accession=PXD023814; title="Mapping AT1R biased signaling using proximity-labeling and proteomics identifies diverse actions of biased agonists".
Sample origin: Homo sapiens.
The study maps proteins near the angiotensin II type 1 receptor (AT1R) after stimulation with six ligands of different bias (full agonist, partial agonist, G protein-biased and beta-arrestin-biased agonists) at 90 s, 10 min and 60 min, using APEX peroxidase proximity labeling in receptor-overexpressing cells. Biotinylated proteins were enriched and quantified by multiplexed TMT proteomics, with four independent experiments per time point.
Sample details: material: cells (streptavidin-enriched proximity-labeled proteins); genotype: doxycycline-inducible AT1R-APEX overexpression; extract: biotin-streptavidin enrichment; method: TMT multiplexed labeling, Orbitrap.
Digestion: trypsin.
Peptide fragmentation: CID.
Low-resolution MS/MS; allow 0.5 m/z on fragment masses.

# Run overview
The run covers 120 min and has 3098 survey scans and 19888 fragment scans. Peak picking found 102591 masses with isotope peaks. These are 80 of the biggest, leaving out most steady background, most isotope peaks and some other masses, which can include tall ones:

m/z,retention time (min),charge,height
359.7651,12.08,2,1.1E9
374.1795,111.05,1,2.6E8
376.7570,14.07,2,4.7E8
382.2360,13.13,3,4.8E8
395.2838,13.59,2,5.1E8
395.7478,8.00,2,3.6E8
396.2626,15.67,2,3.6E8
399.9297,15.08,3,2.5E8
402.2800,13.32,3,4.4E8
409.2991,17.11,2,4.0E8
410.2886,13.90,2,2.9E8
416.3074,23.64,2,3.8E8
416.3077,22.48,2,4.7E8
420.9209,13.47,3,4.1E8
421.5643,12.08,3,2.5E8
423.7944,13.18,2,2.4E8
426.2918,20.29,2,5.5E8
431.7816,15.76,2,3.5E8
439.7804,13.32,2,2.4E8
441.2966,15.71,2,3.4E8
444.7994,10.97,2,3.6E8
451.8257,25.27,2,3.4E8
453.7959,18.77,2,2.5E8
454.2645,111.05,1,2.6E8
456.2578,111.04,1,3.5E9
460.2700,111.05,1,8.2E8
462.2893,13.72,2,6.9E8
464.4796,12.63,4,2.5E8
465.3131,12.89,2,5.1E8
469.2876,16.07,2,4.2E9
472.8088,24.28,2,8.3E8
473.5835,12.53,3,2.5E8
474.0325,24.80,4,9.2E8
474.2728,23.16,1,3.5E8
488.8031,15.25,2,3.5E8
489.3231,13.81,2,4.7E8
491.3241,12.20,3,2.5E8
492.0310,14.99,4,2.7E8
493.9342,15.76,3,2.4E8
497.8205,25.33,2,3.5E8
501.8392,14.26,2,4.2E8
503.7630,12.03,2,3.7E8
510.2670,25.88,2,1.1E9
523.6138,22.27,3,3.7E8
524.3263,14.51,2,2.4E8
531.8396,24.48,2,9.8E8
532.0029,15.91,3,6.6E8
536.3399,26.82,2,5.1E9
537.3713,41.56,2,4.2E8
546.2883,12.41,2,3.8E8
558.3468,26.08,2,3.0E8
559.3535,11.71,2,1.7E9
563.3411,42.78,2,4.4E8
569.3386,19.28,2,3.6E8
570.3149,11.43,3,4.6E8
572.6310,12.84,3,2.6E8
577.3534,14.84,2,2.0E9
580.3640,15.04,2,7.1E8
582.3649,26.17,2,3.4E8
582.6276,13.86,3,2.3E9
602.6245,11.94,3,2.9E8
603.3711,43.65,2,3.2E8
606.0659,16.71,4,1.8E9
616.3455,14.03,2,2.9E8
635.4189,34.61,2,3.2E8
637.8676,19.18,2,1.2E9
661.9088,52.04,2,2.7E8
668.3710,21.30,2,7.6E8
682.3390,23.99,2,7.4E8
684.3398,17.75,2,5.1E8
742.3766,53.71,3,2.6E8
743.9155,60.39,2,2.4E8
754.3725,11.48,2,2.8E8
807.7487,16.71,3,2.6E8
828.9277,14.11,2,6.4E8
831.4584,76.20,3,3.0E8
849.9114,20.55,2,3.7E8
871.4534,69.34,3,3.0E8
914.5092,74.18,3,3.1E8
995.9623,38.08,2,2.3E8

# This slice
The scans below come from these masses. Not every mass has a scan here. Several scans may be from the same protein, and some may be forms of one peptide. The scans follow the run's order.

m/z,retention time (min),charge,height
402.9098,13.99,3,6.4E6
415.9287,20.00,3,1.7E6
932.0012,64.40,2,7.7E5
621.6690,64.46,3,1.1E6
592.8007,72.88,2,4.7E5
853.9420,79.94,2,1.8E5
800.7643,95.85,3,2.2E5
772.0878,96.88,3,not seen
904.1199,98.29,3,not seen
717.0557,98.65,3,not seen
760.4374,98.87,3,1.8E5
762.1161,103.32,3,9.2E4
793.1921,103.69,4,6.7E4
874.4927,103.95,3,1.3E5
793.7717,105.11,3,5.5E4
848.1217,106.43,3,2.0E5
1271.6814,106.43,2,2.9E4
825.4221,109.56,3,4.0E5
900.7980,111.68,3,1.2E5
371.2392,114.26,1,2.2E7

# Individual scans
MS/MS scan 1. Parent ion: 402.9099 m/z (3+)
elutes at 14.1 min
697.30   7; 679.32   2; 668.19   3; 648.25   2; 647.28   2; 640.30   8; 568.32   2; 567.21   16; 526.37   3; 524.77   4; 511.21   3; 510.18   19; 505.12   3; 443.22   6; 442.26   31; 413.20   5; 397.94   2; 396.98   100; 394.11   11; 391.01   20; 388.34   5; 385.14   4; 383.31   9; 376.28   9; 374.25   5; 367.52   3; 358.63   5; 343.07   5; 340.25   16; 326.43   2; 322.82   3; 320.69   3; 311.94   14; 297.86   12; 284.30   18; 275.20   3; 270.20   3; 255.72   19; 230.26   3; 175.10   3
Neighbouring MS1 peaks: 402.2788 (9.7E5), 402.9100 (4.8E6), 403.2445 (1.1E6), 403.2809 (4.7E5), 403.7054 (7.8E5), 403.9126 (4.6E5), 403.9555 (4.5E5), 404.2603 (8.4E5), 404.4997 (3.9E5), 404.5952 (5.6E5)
Candidates, best first:
- [+229.1629]-LVPTGPTHR - 99%
Source protein: Palmitoyltransferase ZDHHC5 (ZDHHC5, Q9C0B5)
Ion assignments:
175.10 y1
255.72 y4^2
284.30 y5^2
311.94 y2 or b4-18^2
320.69 b4^2
340.25 b5-18^2
343.07 b1
383.31 y7^2
396.98 prec-18^3
413.20 y3
442.26 b2
443.22 b2 isotope
510.18 y4
567.21 y5
568.32 y5 isotope
640.30 b4
668.19 y6
679.32 b5-18
697.30 b5

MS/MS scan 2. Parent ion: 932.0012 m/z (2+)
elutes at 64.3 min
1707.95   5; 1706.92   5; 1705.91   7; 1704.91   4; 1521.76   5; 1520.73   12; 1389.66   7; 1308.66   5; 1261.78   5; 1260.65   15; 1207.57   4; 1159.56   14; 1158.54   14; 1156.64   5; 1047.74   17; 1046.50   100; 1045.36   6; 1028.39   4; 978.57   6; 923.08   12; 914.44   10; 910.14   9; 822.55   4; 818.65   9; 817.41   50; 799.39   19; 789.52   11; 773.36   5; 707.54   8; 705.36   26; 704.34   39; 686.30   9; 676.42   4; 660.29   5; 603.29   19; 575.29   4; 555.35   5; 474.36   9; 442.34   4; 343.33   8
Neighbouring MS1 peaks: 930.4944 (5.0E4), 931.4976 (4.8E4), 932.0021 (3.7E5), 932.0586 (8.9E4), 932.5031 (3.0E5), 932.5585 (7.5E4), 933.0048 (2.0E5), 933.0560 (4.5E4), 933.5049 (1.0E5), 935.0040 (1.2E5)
Candidates, best first:
- [+229.1629]-LMETIPMIPSASTSR - 99%
Source protein: Protein shisa-2 homolog (SHISA2, Q6UWI4)
Ion assignments:
343.33 b1
474.36 b2
575.29 a3
603.29 b3
676.42 a4
686.30 b4-18
704.34 b4
705.36 y7
789.52 a5
799.39 b5-18
817.41 b5
914.44 b6
923.08 prec-18^2
1028.39 y10-18
1046.50 y10
1158.54 b8
1159.56 y11
1260.65 y12
1261.78 y12 isotope
1389.66 y13
1520.73 y14
1521.76 y14 isotope

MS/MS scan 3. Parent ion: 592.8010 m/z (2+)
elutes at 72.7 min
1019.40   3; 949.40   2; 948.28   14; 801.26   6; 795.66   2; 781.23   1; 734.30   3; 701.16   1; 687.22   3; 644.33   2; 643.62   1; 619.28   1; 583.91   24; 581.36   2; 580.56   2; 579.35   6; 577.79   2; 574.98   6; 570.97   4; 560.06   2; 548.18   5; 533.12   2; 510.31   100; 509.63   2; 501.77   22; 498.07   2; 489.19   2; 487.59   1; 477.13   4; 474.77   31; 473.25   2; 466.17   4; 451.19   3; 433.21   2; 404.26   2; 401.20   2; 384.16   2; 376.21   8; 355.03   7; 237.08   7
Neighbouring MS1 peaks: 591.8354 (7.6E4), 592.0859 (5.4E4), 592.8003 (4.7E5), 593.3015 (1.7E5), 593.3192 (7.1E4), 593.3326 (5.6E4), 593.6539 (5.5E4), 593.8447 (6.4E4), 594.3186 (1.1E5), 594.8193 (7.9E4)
Candidates, best first:
- [+229.1629]-SSPWNFAF - 99%
Source protein: Band 4.1-like protein 1 (EPB41L1, Q9H4G0)
Ion assignments:
237.08 y2
376.21 a2
384.16 y3
473.25 a3
498.07 y4
583.91 prec-18^2
687.22 b4
801.26 b5
948.28 b6
949.40 b6 isotope
1019.40 b7

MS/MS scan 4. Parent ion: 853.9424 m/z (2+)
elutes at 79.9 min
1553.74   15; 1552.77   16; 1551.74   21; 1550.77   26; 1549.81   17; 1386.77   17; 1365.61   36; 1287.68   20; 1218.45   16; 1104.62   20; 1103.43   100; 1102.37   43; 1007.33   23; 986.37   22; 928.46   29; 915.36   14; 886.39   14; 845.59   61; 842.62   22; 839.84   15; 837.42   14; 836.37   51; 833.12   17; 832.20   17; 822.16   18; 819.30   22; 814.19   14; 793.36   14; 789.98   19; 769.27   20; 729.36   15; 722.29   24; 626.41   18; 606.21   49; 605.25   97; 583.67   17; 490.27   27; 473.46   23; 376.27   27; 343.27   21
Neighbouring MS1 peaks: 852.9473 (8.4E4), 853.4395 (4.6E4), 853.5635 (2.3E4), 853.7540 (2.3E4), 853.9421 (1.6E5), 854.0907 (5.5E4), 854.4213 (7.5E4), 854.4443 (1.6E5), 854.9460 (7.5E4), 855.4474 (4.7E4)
Candidates, best first:
- [+229.1629]-LFDYFNQEVFR - 90%
Source protein: Inositol polyphosphate-5-phosphatase A (INPP5A, Q14642)
Ion assignments:
343.27 b1
490.27 b2
605.25 b3
606.21 b3 isotope
915.36 b5
1102.37 y8

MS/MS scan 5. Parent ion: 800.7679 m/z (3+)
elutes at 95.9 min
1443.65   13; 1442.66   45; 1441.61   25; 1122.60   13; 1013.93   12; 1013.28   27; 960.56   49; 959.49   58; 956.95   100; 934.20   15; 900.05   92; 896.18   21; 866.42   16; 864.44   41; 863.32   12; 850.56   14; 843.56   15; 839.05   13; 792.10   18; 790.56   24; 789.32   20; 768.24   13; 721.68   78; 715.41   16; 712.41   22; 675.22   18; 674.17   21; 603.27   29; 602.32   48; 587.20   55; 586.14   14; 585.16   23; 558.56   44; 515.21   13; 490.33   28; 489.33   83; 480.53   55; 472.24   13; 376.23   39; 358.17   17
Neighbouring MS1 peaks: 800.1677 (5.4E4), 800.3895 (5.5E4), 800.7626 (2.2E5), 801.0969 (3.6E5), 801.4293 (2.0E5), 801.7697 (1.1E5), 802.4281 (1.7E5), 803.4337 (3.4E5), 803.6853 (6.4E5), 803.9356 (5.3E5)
Candidates, best first:
- [+42.0106]-ASMGTLAFDEYGRPFLIIK[+229.1629] - 99%
Source protein: T-complex protein 1 subunit epsilon (CCT5, P48643)
Ion assignments:
358.17 y1-18 or y4^2
376.23 y1
472.24 b5-18 or y2-17
480.53 y6^2
489.33 y2
490.33 y2 isotope
558.56 y7^2
585.16 b6-18
587.20 y8^2
602.32 y3
674.17 b7
712.41 b13-18^2
715.41 y4
721.68 b13^2
790.56 y11^2
843.56 b15^2
864.44 y12^2
956.95 b17^2
959.49 y6
1013.28 b18^2
1441.61 b13

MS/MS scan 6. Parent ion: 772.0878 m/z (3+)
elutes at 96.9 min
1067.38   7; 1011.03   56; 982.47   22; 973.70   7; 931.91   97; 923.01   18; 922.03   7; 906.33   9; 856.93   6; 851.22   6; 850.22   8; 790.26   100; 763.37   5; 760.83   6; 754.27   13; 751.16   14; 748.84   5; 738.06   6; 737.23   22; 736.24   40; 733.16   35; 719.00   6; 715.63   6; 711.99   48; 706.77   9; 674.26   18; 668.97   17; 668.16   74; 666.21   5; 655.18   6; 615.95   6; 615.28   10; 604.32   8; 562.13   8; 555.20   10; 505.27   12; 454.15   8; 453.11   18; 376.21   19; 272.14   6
Candidates, best first:
- [+229.1629]-TDVVELLLSHGANPSVTGLY - 70%
- something unlisted - 30%
Source protein: Kinase D-interacting substrate of 220 kDa (KIDINS220, Q9ULH0), if the peptide is right
Ion assignments:
453.11 y4
733.16 b12^2
736.24 y7
737.23 y7 isotope
790.26 b13^2
850.22 y8
923.01 b16-17^2 or b16-18^2
931.91 b16^2
982.47 b17^2 or b7-17
1011.03 b18^2
1067.38 b19^2

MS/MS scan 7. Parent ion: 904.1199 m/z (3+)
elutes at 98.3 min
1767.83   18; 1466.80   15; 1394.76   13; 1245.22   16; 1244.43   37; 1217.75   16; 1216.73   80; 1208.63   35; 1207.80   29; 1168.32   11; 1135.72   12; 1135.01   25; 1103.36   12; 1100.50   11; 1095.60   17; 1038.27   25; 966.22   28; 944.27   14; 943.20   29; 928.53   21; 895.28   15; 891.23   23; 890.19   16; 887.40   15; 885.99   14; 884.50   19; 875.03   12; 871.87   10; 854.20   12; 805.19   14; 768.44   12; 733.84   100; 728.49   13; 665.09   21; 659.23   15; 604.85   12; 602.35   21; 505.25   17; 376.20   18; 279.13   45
Candidates, best first:
- [+229.1629]-VGNVEYFGLGNSPGFPLQYYPY - 90%
Source protein: Sodium/potassium-transporting ATPase subunit beta-1 (ATP1B1, P05026)
Ion assignments:
279.13 y2
604.85 b9^2 or y4
728.49 b5
733.84 b12^2
884.50 b15^2
891.23 b6
943.20 y7
944.27 y7 isotope
1038.27 b7
1095.60 b8
1135.01 b19^2
1207.80 b20-18^2
1208.63 b9
1216.73 b20^2
1244.43 y10
1466.80 b12
1767.83 b15

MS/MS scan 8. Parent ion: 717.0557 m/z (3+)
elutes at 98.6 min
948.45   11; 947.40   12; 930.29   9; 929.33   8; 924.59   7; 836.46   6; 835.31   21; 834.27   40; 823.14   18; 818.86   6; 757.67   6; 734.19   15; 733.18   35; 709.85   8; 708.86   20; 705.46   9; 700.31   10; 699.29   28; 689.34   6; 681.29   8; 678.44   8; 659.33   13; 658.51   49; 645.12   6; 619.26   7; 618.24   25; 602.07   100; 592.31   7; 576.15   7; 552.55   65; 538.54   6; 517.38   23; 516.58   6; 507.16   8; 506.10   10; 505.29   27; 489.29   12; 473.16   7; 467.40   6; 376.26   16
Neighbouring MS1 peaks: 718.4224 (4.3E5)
Candidates, best first:
- [+229.1629]-NPPTFFVAVLTDINSER - 90%
Source protein: Myotubularin-related protein 5 (SBF1, O95248)
Ion assignments:
505.29 y4
506.10 y4 isotope
552.55 b8^2
602.07 b9^2
618.24 y5
619.26 y5 isotope
658.51 b10^2
708.86 b11^2
733.18 y6
734.19 y6 isotope
823.14 b13^2
834.27 y7
835.31 y7 isotope
929.33 y8-18
947.40 y8

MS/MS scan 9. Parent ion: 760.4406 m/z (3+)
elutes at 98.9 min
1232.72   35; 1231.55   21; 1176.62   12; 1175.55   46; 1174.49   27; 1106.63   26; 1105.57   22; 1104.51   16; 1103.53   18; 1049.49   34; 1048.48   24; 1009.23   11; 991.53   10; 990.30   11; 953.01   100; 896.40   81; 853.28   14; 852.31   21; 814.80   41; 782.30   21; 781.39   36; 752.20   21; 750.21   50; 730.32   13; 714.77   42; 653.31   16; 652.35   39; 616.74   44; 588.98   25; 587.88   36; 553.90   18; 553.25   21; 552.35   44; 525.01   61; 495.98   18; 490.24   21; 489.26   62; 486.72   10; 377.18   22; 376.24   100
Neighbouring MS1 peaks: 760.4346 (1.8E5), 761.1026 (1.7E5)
Candidates, best first:
- [+229.1629]-VQAFDSLLAGPVAEYLK[+229.1629] - 99%
Source protein: Adenylyl cyclase-associated protein 1 (CAP1, Q01518)
Ion assignments:
376.24 y1
377.18 y1 isotope
489.26 y2
490.24 y2 isotope
525.01 y7^2
552.35 b8^2
587.88 b9^2
616.74 b10^2
652.35 y3
653.31 y3 isotope
714.77 b12^2
750.21 b13^2
781.39 y4
782.30 y4 isotope
814.80 b14^2
852.31 y5
853.28 y5 isotope
896.40 b15^2
953.01 b16^2
1048.48 y7
1103.53 b8
1105.57 y8
1174.49 b9
1231.55 b10

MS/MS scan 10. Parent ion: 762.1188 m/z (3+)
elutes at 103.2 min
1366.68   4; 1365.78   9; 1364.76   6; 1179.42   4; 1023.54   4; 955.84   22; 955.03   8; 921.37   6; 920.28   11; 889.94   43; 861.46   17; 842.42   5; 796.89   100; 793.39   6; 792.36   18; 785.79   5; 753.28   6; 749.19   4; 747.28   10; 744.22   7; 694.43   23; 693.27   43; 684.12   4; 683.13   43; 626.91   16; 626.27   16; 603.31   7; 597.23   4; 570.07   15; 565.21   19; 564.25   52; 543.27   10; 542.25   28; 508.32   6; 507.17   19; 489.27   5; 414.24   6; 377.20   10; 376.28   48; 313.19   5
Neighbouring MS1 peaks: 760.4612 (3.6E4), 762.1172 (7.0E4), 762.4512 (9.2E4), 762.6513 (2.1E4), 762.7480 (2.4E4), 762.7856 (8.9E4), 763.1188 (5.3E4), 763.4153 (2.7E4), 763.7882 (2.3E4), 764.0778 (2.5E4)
Candidates, best first:
- [+229.1629]-ALQPGTLLDLLQVEGMK[+229.1629] - 99%
Source protein: Vacuolar protein sorting-associated protein 37C (VPS37C, A5D8V6)
Ion assignments:
376.28 y1
377.20 y1 isotope
414.24 b2
489.27 y2-18
507.17 y2
508.32 y2 isotope
542.25 b3
543.27 b3 isotope
564.25 y3
565.21 y3 isotope
570.07 b9^2
626.27 b10^2
683.13 b11^2
693.27 y4
694.43 y4 isotope
744.22 y11^2
747.28 b12^2
785.79 y12-18^2
792.36 y5
793.39 y5 isotope
796.89 b13^2
861.46 b14^2
889.94 b15^2
920.28 y6
921.37 y6 isotope
955.03 b16^2
1023.54 b8
1364.76 b11

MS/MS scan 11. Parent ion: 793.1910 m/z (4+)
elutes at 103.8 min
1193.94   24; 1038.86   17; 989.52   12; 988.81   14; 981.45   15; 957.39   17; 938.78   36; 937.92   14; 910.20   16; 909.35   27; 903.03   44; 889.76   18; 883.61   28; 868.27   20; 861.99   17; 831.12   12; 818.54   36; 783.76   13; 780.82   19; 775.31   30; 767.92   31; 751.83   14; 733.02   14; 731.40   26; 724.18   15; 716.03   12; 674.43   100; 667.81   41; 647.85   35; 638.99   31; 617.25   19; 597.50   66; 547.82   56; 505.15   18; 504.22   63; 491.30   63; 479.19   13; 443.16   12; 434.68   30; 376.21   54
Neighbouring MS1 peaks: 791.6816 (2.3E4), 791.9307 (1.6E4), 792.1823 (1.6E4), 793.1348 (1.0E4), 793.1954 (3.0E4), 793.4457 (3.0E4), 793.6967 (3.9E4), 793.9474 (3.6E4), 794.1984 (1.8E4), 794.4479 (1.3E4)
Candidates, best first:
- [+229.1629]-AAAPGTAVLLVTANVGSLFDDPENLQK[+229.1629] - 99%
Source protein: Inositol polyphosphate-5-phosphatase A (INPP5A, Q14642)
Ion assignments:
376.21 y1
443.16 b3
479.19 y6^2
504.22 y2
505.15 y2 isotope
597.50 b5 or b11^2
617.25 y3
667.81 y9^2
674.43 b13-18^2
731.40 y4
767.92 y11^2
780.82 b15-18^2
818.54 b16^2
861.99 b17^2
868.27 b8
903.03 y14^2
938.78 y15^2
957.39 y6
981.45 b9
988.81 y16^2
1038.86 y17^2

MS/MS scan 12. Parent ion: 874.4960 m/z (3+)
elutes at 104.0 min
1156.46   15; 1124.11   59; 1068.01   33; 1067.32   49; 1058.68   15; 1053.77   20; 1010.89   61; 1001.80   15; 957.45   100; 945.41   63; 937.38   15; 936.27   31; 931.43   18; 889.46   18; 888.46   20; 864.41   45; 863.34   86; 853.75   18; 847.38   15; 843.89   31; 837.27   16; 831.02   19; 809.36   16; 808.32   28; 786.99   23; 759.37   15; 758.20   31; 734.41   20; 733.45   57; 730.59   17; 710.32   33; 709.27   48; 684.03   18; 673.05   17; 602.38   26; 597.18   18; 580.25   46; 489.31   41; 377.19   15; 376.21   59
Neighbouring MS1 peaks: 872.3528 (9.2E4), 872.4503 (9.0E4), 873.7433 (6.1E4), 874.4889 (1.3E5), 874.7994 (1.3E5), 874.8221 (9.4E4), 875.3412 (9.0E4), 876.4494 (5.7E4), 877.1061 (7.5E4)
Candidates, best first:
- [+229.1629]-FSSALQPGTLLDLLQVEGM[+15.9949]K[+229.1629] - 90%
Source protein: Vacuolar protein sorting-associated protein 37C (VPS37C, A5D8V6)
Ion assignments:
376.21 y1
580.25 y3
673.05 b11^2
709.27 y4
730.59 b12^2
786.99 b13^2
808.32 y5
809.36 y5 isotope
843.89 b14^2
863.34 b6
864.41 b6 isotope
936.27 y6
937.38 y6 isotope
957.45 b16^2

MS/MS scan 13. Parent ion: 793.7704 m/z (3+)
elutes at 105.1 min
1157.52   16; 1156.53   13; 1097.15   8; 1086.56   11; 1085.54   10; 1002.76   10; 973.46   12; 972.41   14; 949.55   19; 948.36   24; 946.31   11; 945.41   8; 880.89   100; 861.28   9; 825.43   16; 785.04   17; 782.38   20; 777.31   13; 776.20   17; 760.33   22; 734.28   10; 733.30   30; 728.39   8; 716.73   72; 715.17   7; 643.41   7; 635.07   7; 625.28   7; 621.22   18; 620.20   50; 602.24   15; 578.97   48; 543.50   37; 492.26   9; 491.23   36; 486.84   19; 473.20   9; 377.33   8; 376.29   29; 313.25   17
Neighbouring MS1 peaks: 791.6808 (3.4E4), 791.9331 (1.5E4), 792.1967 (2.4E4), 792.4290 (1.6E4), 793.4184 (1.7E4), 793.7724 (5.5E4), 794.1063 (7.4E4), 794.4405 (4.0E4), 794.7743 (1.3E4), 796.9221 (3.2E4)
Candidates, best first:
- [+229.1629]-NPALEAFLAQFSQLEDK[+229.1629] - 99%
Source protein: Torsin-1A-interacting protein 2 (TOR1AIP2, Q8NFQ8)
Ion assignments:
313.25 b4^2
376.29 y1
377.33 y1 isotope
473.20 y2-18
486.84 b7^2
491.23 y2
492.26 y2 isotope
543.50 b8^2
578.97 b9^2
602.24 y3-18
620.20 y3
621.22 y3 isotope
625.28 b4
715.17 y4-18
716.73 b11^2
733.30 y4
734.28 y4 isotope
760.33 b12^2
825.43 b6
861.28 y5
880.89 b14^2
945.41 b15^2
948.36 y6
972.41 b7
1002.76 b16^2
1085.54 b8
1156.53 b9

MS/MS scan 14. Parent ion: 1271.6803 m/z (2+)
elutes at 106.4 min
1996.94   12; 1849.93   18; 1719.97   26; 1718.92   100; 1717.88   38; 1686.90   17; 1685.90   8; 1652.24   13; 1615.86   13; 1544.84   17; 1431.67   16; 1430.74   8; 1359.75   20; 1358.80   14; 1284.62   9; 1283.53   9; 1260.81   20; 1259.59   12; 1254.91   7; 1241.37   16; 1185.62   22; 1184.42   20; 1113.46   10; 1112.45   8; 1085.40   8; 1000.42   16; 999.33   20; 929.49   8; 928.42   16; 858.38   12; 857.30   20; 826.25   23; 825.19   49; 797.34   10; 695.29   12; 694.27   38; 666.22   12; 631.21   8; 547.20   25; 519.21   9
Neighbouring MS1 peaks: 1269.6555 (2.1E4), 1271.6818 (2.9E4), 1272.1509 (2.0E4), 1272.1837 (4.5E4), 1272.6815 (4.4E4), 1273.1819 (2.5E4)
Candidates, best first:
- [+229.1629]-TSEFMPYVVFIAAPELETLR - 99%
Source protein: Protein PALS2 (PALS2, Q9NZW5)
Ion assignments:
519.21 a3
547.20 b3
631.21 y5
666.22 a4
694.27 b4
695.29 b4 isotope
797.34 a5
825.19 b5
826.25 b5 isotope
857.30 y7
858.38 y7 isotope
928.42 y8
929.49 y8 isotope
999.33 y9
1000.42 y9 isotope
1085.40 b7
1112.45 y10
1184.42 b8
1259.59 y11
1283.53 b9
1284.62 b9 isotope
1358.80 y12
1430.74 b10
1685.90 b13
1717.88 y15
1996.94 a16

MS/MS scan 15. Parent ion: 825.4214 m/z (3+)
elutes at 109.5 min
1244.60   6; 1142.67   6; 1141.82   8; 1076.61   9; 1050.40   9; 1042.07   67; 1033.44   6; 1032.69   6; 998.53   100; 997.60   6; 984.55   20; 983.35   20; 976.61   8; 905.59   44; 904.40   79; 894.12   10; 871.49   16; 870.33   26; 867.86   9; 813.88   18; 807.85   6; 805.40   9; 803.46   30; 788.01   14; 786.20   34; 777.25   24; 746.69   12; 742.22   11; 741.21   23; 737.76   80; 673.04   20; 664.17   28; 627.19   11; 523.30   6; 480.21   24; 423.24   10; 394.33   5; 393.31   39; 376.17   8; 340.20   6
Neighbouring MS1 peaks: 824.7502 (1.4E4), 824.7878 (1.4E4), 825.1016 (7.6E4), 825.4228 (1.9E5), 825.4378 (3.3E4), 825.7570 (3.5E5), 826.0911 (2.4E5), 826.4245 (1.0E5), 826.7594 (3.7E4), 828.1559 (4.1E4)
Candidates, best first:
- [+229.1629]-FLEGEVPLETFLENFSSMR - 99%
Source protein: Vacuolar protein sorting-associated protein 37C (VPS37C, A5D8V6)
Ion assignments:
376.17 y3-17
393.31 y3
394.33 y3 isotope
480.21 y4
627.19 y5
673.04 b10^2
737.76 y12^2
741.21 y6
742.22 y6 isotope
746.69 b11^2
786.20 y13^2
805.40 b5
867.86 b13^2
870.33 y7
871.49 y7 isotope
904.40 b6
905.59 b6 isotope
983.35 y8
1032.69 b16-18^2

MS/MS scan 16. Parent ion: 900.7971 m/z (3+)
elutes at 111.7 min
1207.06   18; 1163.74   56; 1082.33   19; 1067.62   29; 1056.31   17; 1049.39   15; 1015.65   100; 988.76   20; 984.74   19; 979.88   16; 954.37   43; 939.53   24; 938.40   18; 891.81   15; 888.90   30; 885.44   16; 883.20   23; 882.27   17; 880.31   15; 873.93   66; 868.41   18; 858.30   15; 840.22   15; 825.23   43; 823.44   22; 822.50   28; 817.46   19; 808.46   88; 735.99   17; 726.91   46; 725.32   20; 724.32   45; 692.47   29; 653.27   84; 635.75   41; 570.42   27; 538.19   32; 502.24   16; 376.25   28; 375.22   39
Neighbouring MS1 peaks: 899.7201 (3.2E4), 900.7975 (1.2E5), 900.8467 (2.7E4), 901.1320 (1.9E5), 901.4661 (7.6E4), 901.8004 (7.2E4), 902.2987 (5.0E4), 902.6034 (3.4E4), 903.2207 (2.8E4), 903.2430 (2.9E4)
Candidates, best first:
- [+229.1629]-SNAPQIVAEMLSYLETADYSIR - 99%
Source protein: AP-2 complex subunit alpha-2 (AP2A2, O94973)
Ion assignments:
375.22 y3
502.24 b3
538.19 y4
570.42 b9^2
635.75 b10^2
653.27 y5
692.47 b11^2
724.32 y6
725.32 y6 isotope
726.91 b12-18^2
735.99 b12^2
808.46 b13-18^2
817.46 b13^2
822.50 b6-18
825.23 y7
873.93 b14^2
938.40 b15^2
939.53 b7
954.37 y8
1015.65 b17-18^2
1049.39 y9-18
1067.62 y9
1082.33 b18^2
1163.74 b19^2
1207.06 b20^2

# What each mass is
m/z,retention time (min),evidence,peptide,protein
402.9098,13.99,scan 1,[+229.1629]-LVPTGPTHR,ZDHHC5
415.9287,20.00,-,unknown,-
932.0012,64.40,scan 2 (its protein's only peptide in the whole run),[+229.1629]-LMETIPMIPSASTSR,SHISA2 (rests on one peptide)
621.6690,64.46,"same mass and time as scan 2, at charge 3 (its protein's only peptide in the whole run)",[+229.1629]-LMETIPMIPSASTSR,SHISA2 (rests on one peptide)
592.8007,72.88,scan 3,[+229.1629]-SSPWNFAF,EPB41L1
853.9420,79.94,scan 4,[+229.1629]-LFDYFNQEVFR,INPP5A
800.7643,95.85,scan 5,[+42.0106]-ASMGTLAFDEYGRPFLIIK[+229.1629],CCT5
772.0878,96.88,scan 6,[+229.1629]-TDVVELLLSHGANPSVTGLY (uncertain),"KIDINS220, if the peptide is right"
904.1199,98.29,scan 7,[+229.1629]-VGNVEYFGLGNSPGFPLQYYPY,ATP1B1
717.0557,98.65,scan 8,[+229.1629]-NPPTFFVAVLTDINSER,SBF1
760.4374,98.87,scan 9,[+229.1629]-VQAFDSLLAGPVAEYLK[+229.1629],CAP1
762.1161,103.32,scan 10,[+229.1629]-ALQPGTLLDLLQVEGMK[+229.1629],VPS37C
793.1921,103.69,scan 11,[+229.1629]-AAAPGTAVLLVTANVGSLFDDPENLQK[+229.1629],INPP5A
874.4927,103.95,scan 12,[+229.1629]-FSSALQPGTLLDLLQVEGM[+15.9949]K[+229.1629],VPS37C
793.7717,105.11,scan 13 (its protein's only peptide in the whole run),[+229.1629]-NPALEAFLAQFSQLEDK[+229.1629],TOR1AIP2 (rests on one peptide)
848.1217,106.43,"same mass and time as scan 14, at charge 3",[+229.1629]-TSEFMPYVVFIAAPELETLR,PALS2
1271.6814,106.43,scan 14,[+229.1629]-TSEFMPYVVFIAAPELETLR,PALS2
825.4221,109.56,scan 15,[+229.1629]-FLEGEVPLETFLENFSSMR,VPS37C
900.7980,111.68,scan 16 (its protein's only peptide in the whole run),[+229.1629]-SNAPQIVAEMLSYLETADYSIR,AP2A2 (rests on one peptide)
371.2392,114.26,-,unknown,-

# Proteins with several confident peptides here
- Scans 4 and 11: 2 peptides of Inositol polyphosphate-5-phosphatase A (INPP5A, Q14642). These scans cover residues 5-31 and 285-295 of its 412 residues.
- Scans 10, 12 and 15: 3 peptides of Vacuolar protein sorting-associated protein 37C (VPS37C, A5D8V6). These scans cover residues 91-110 and 122-140 of its 355 residues.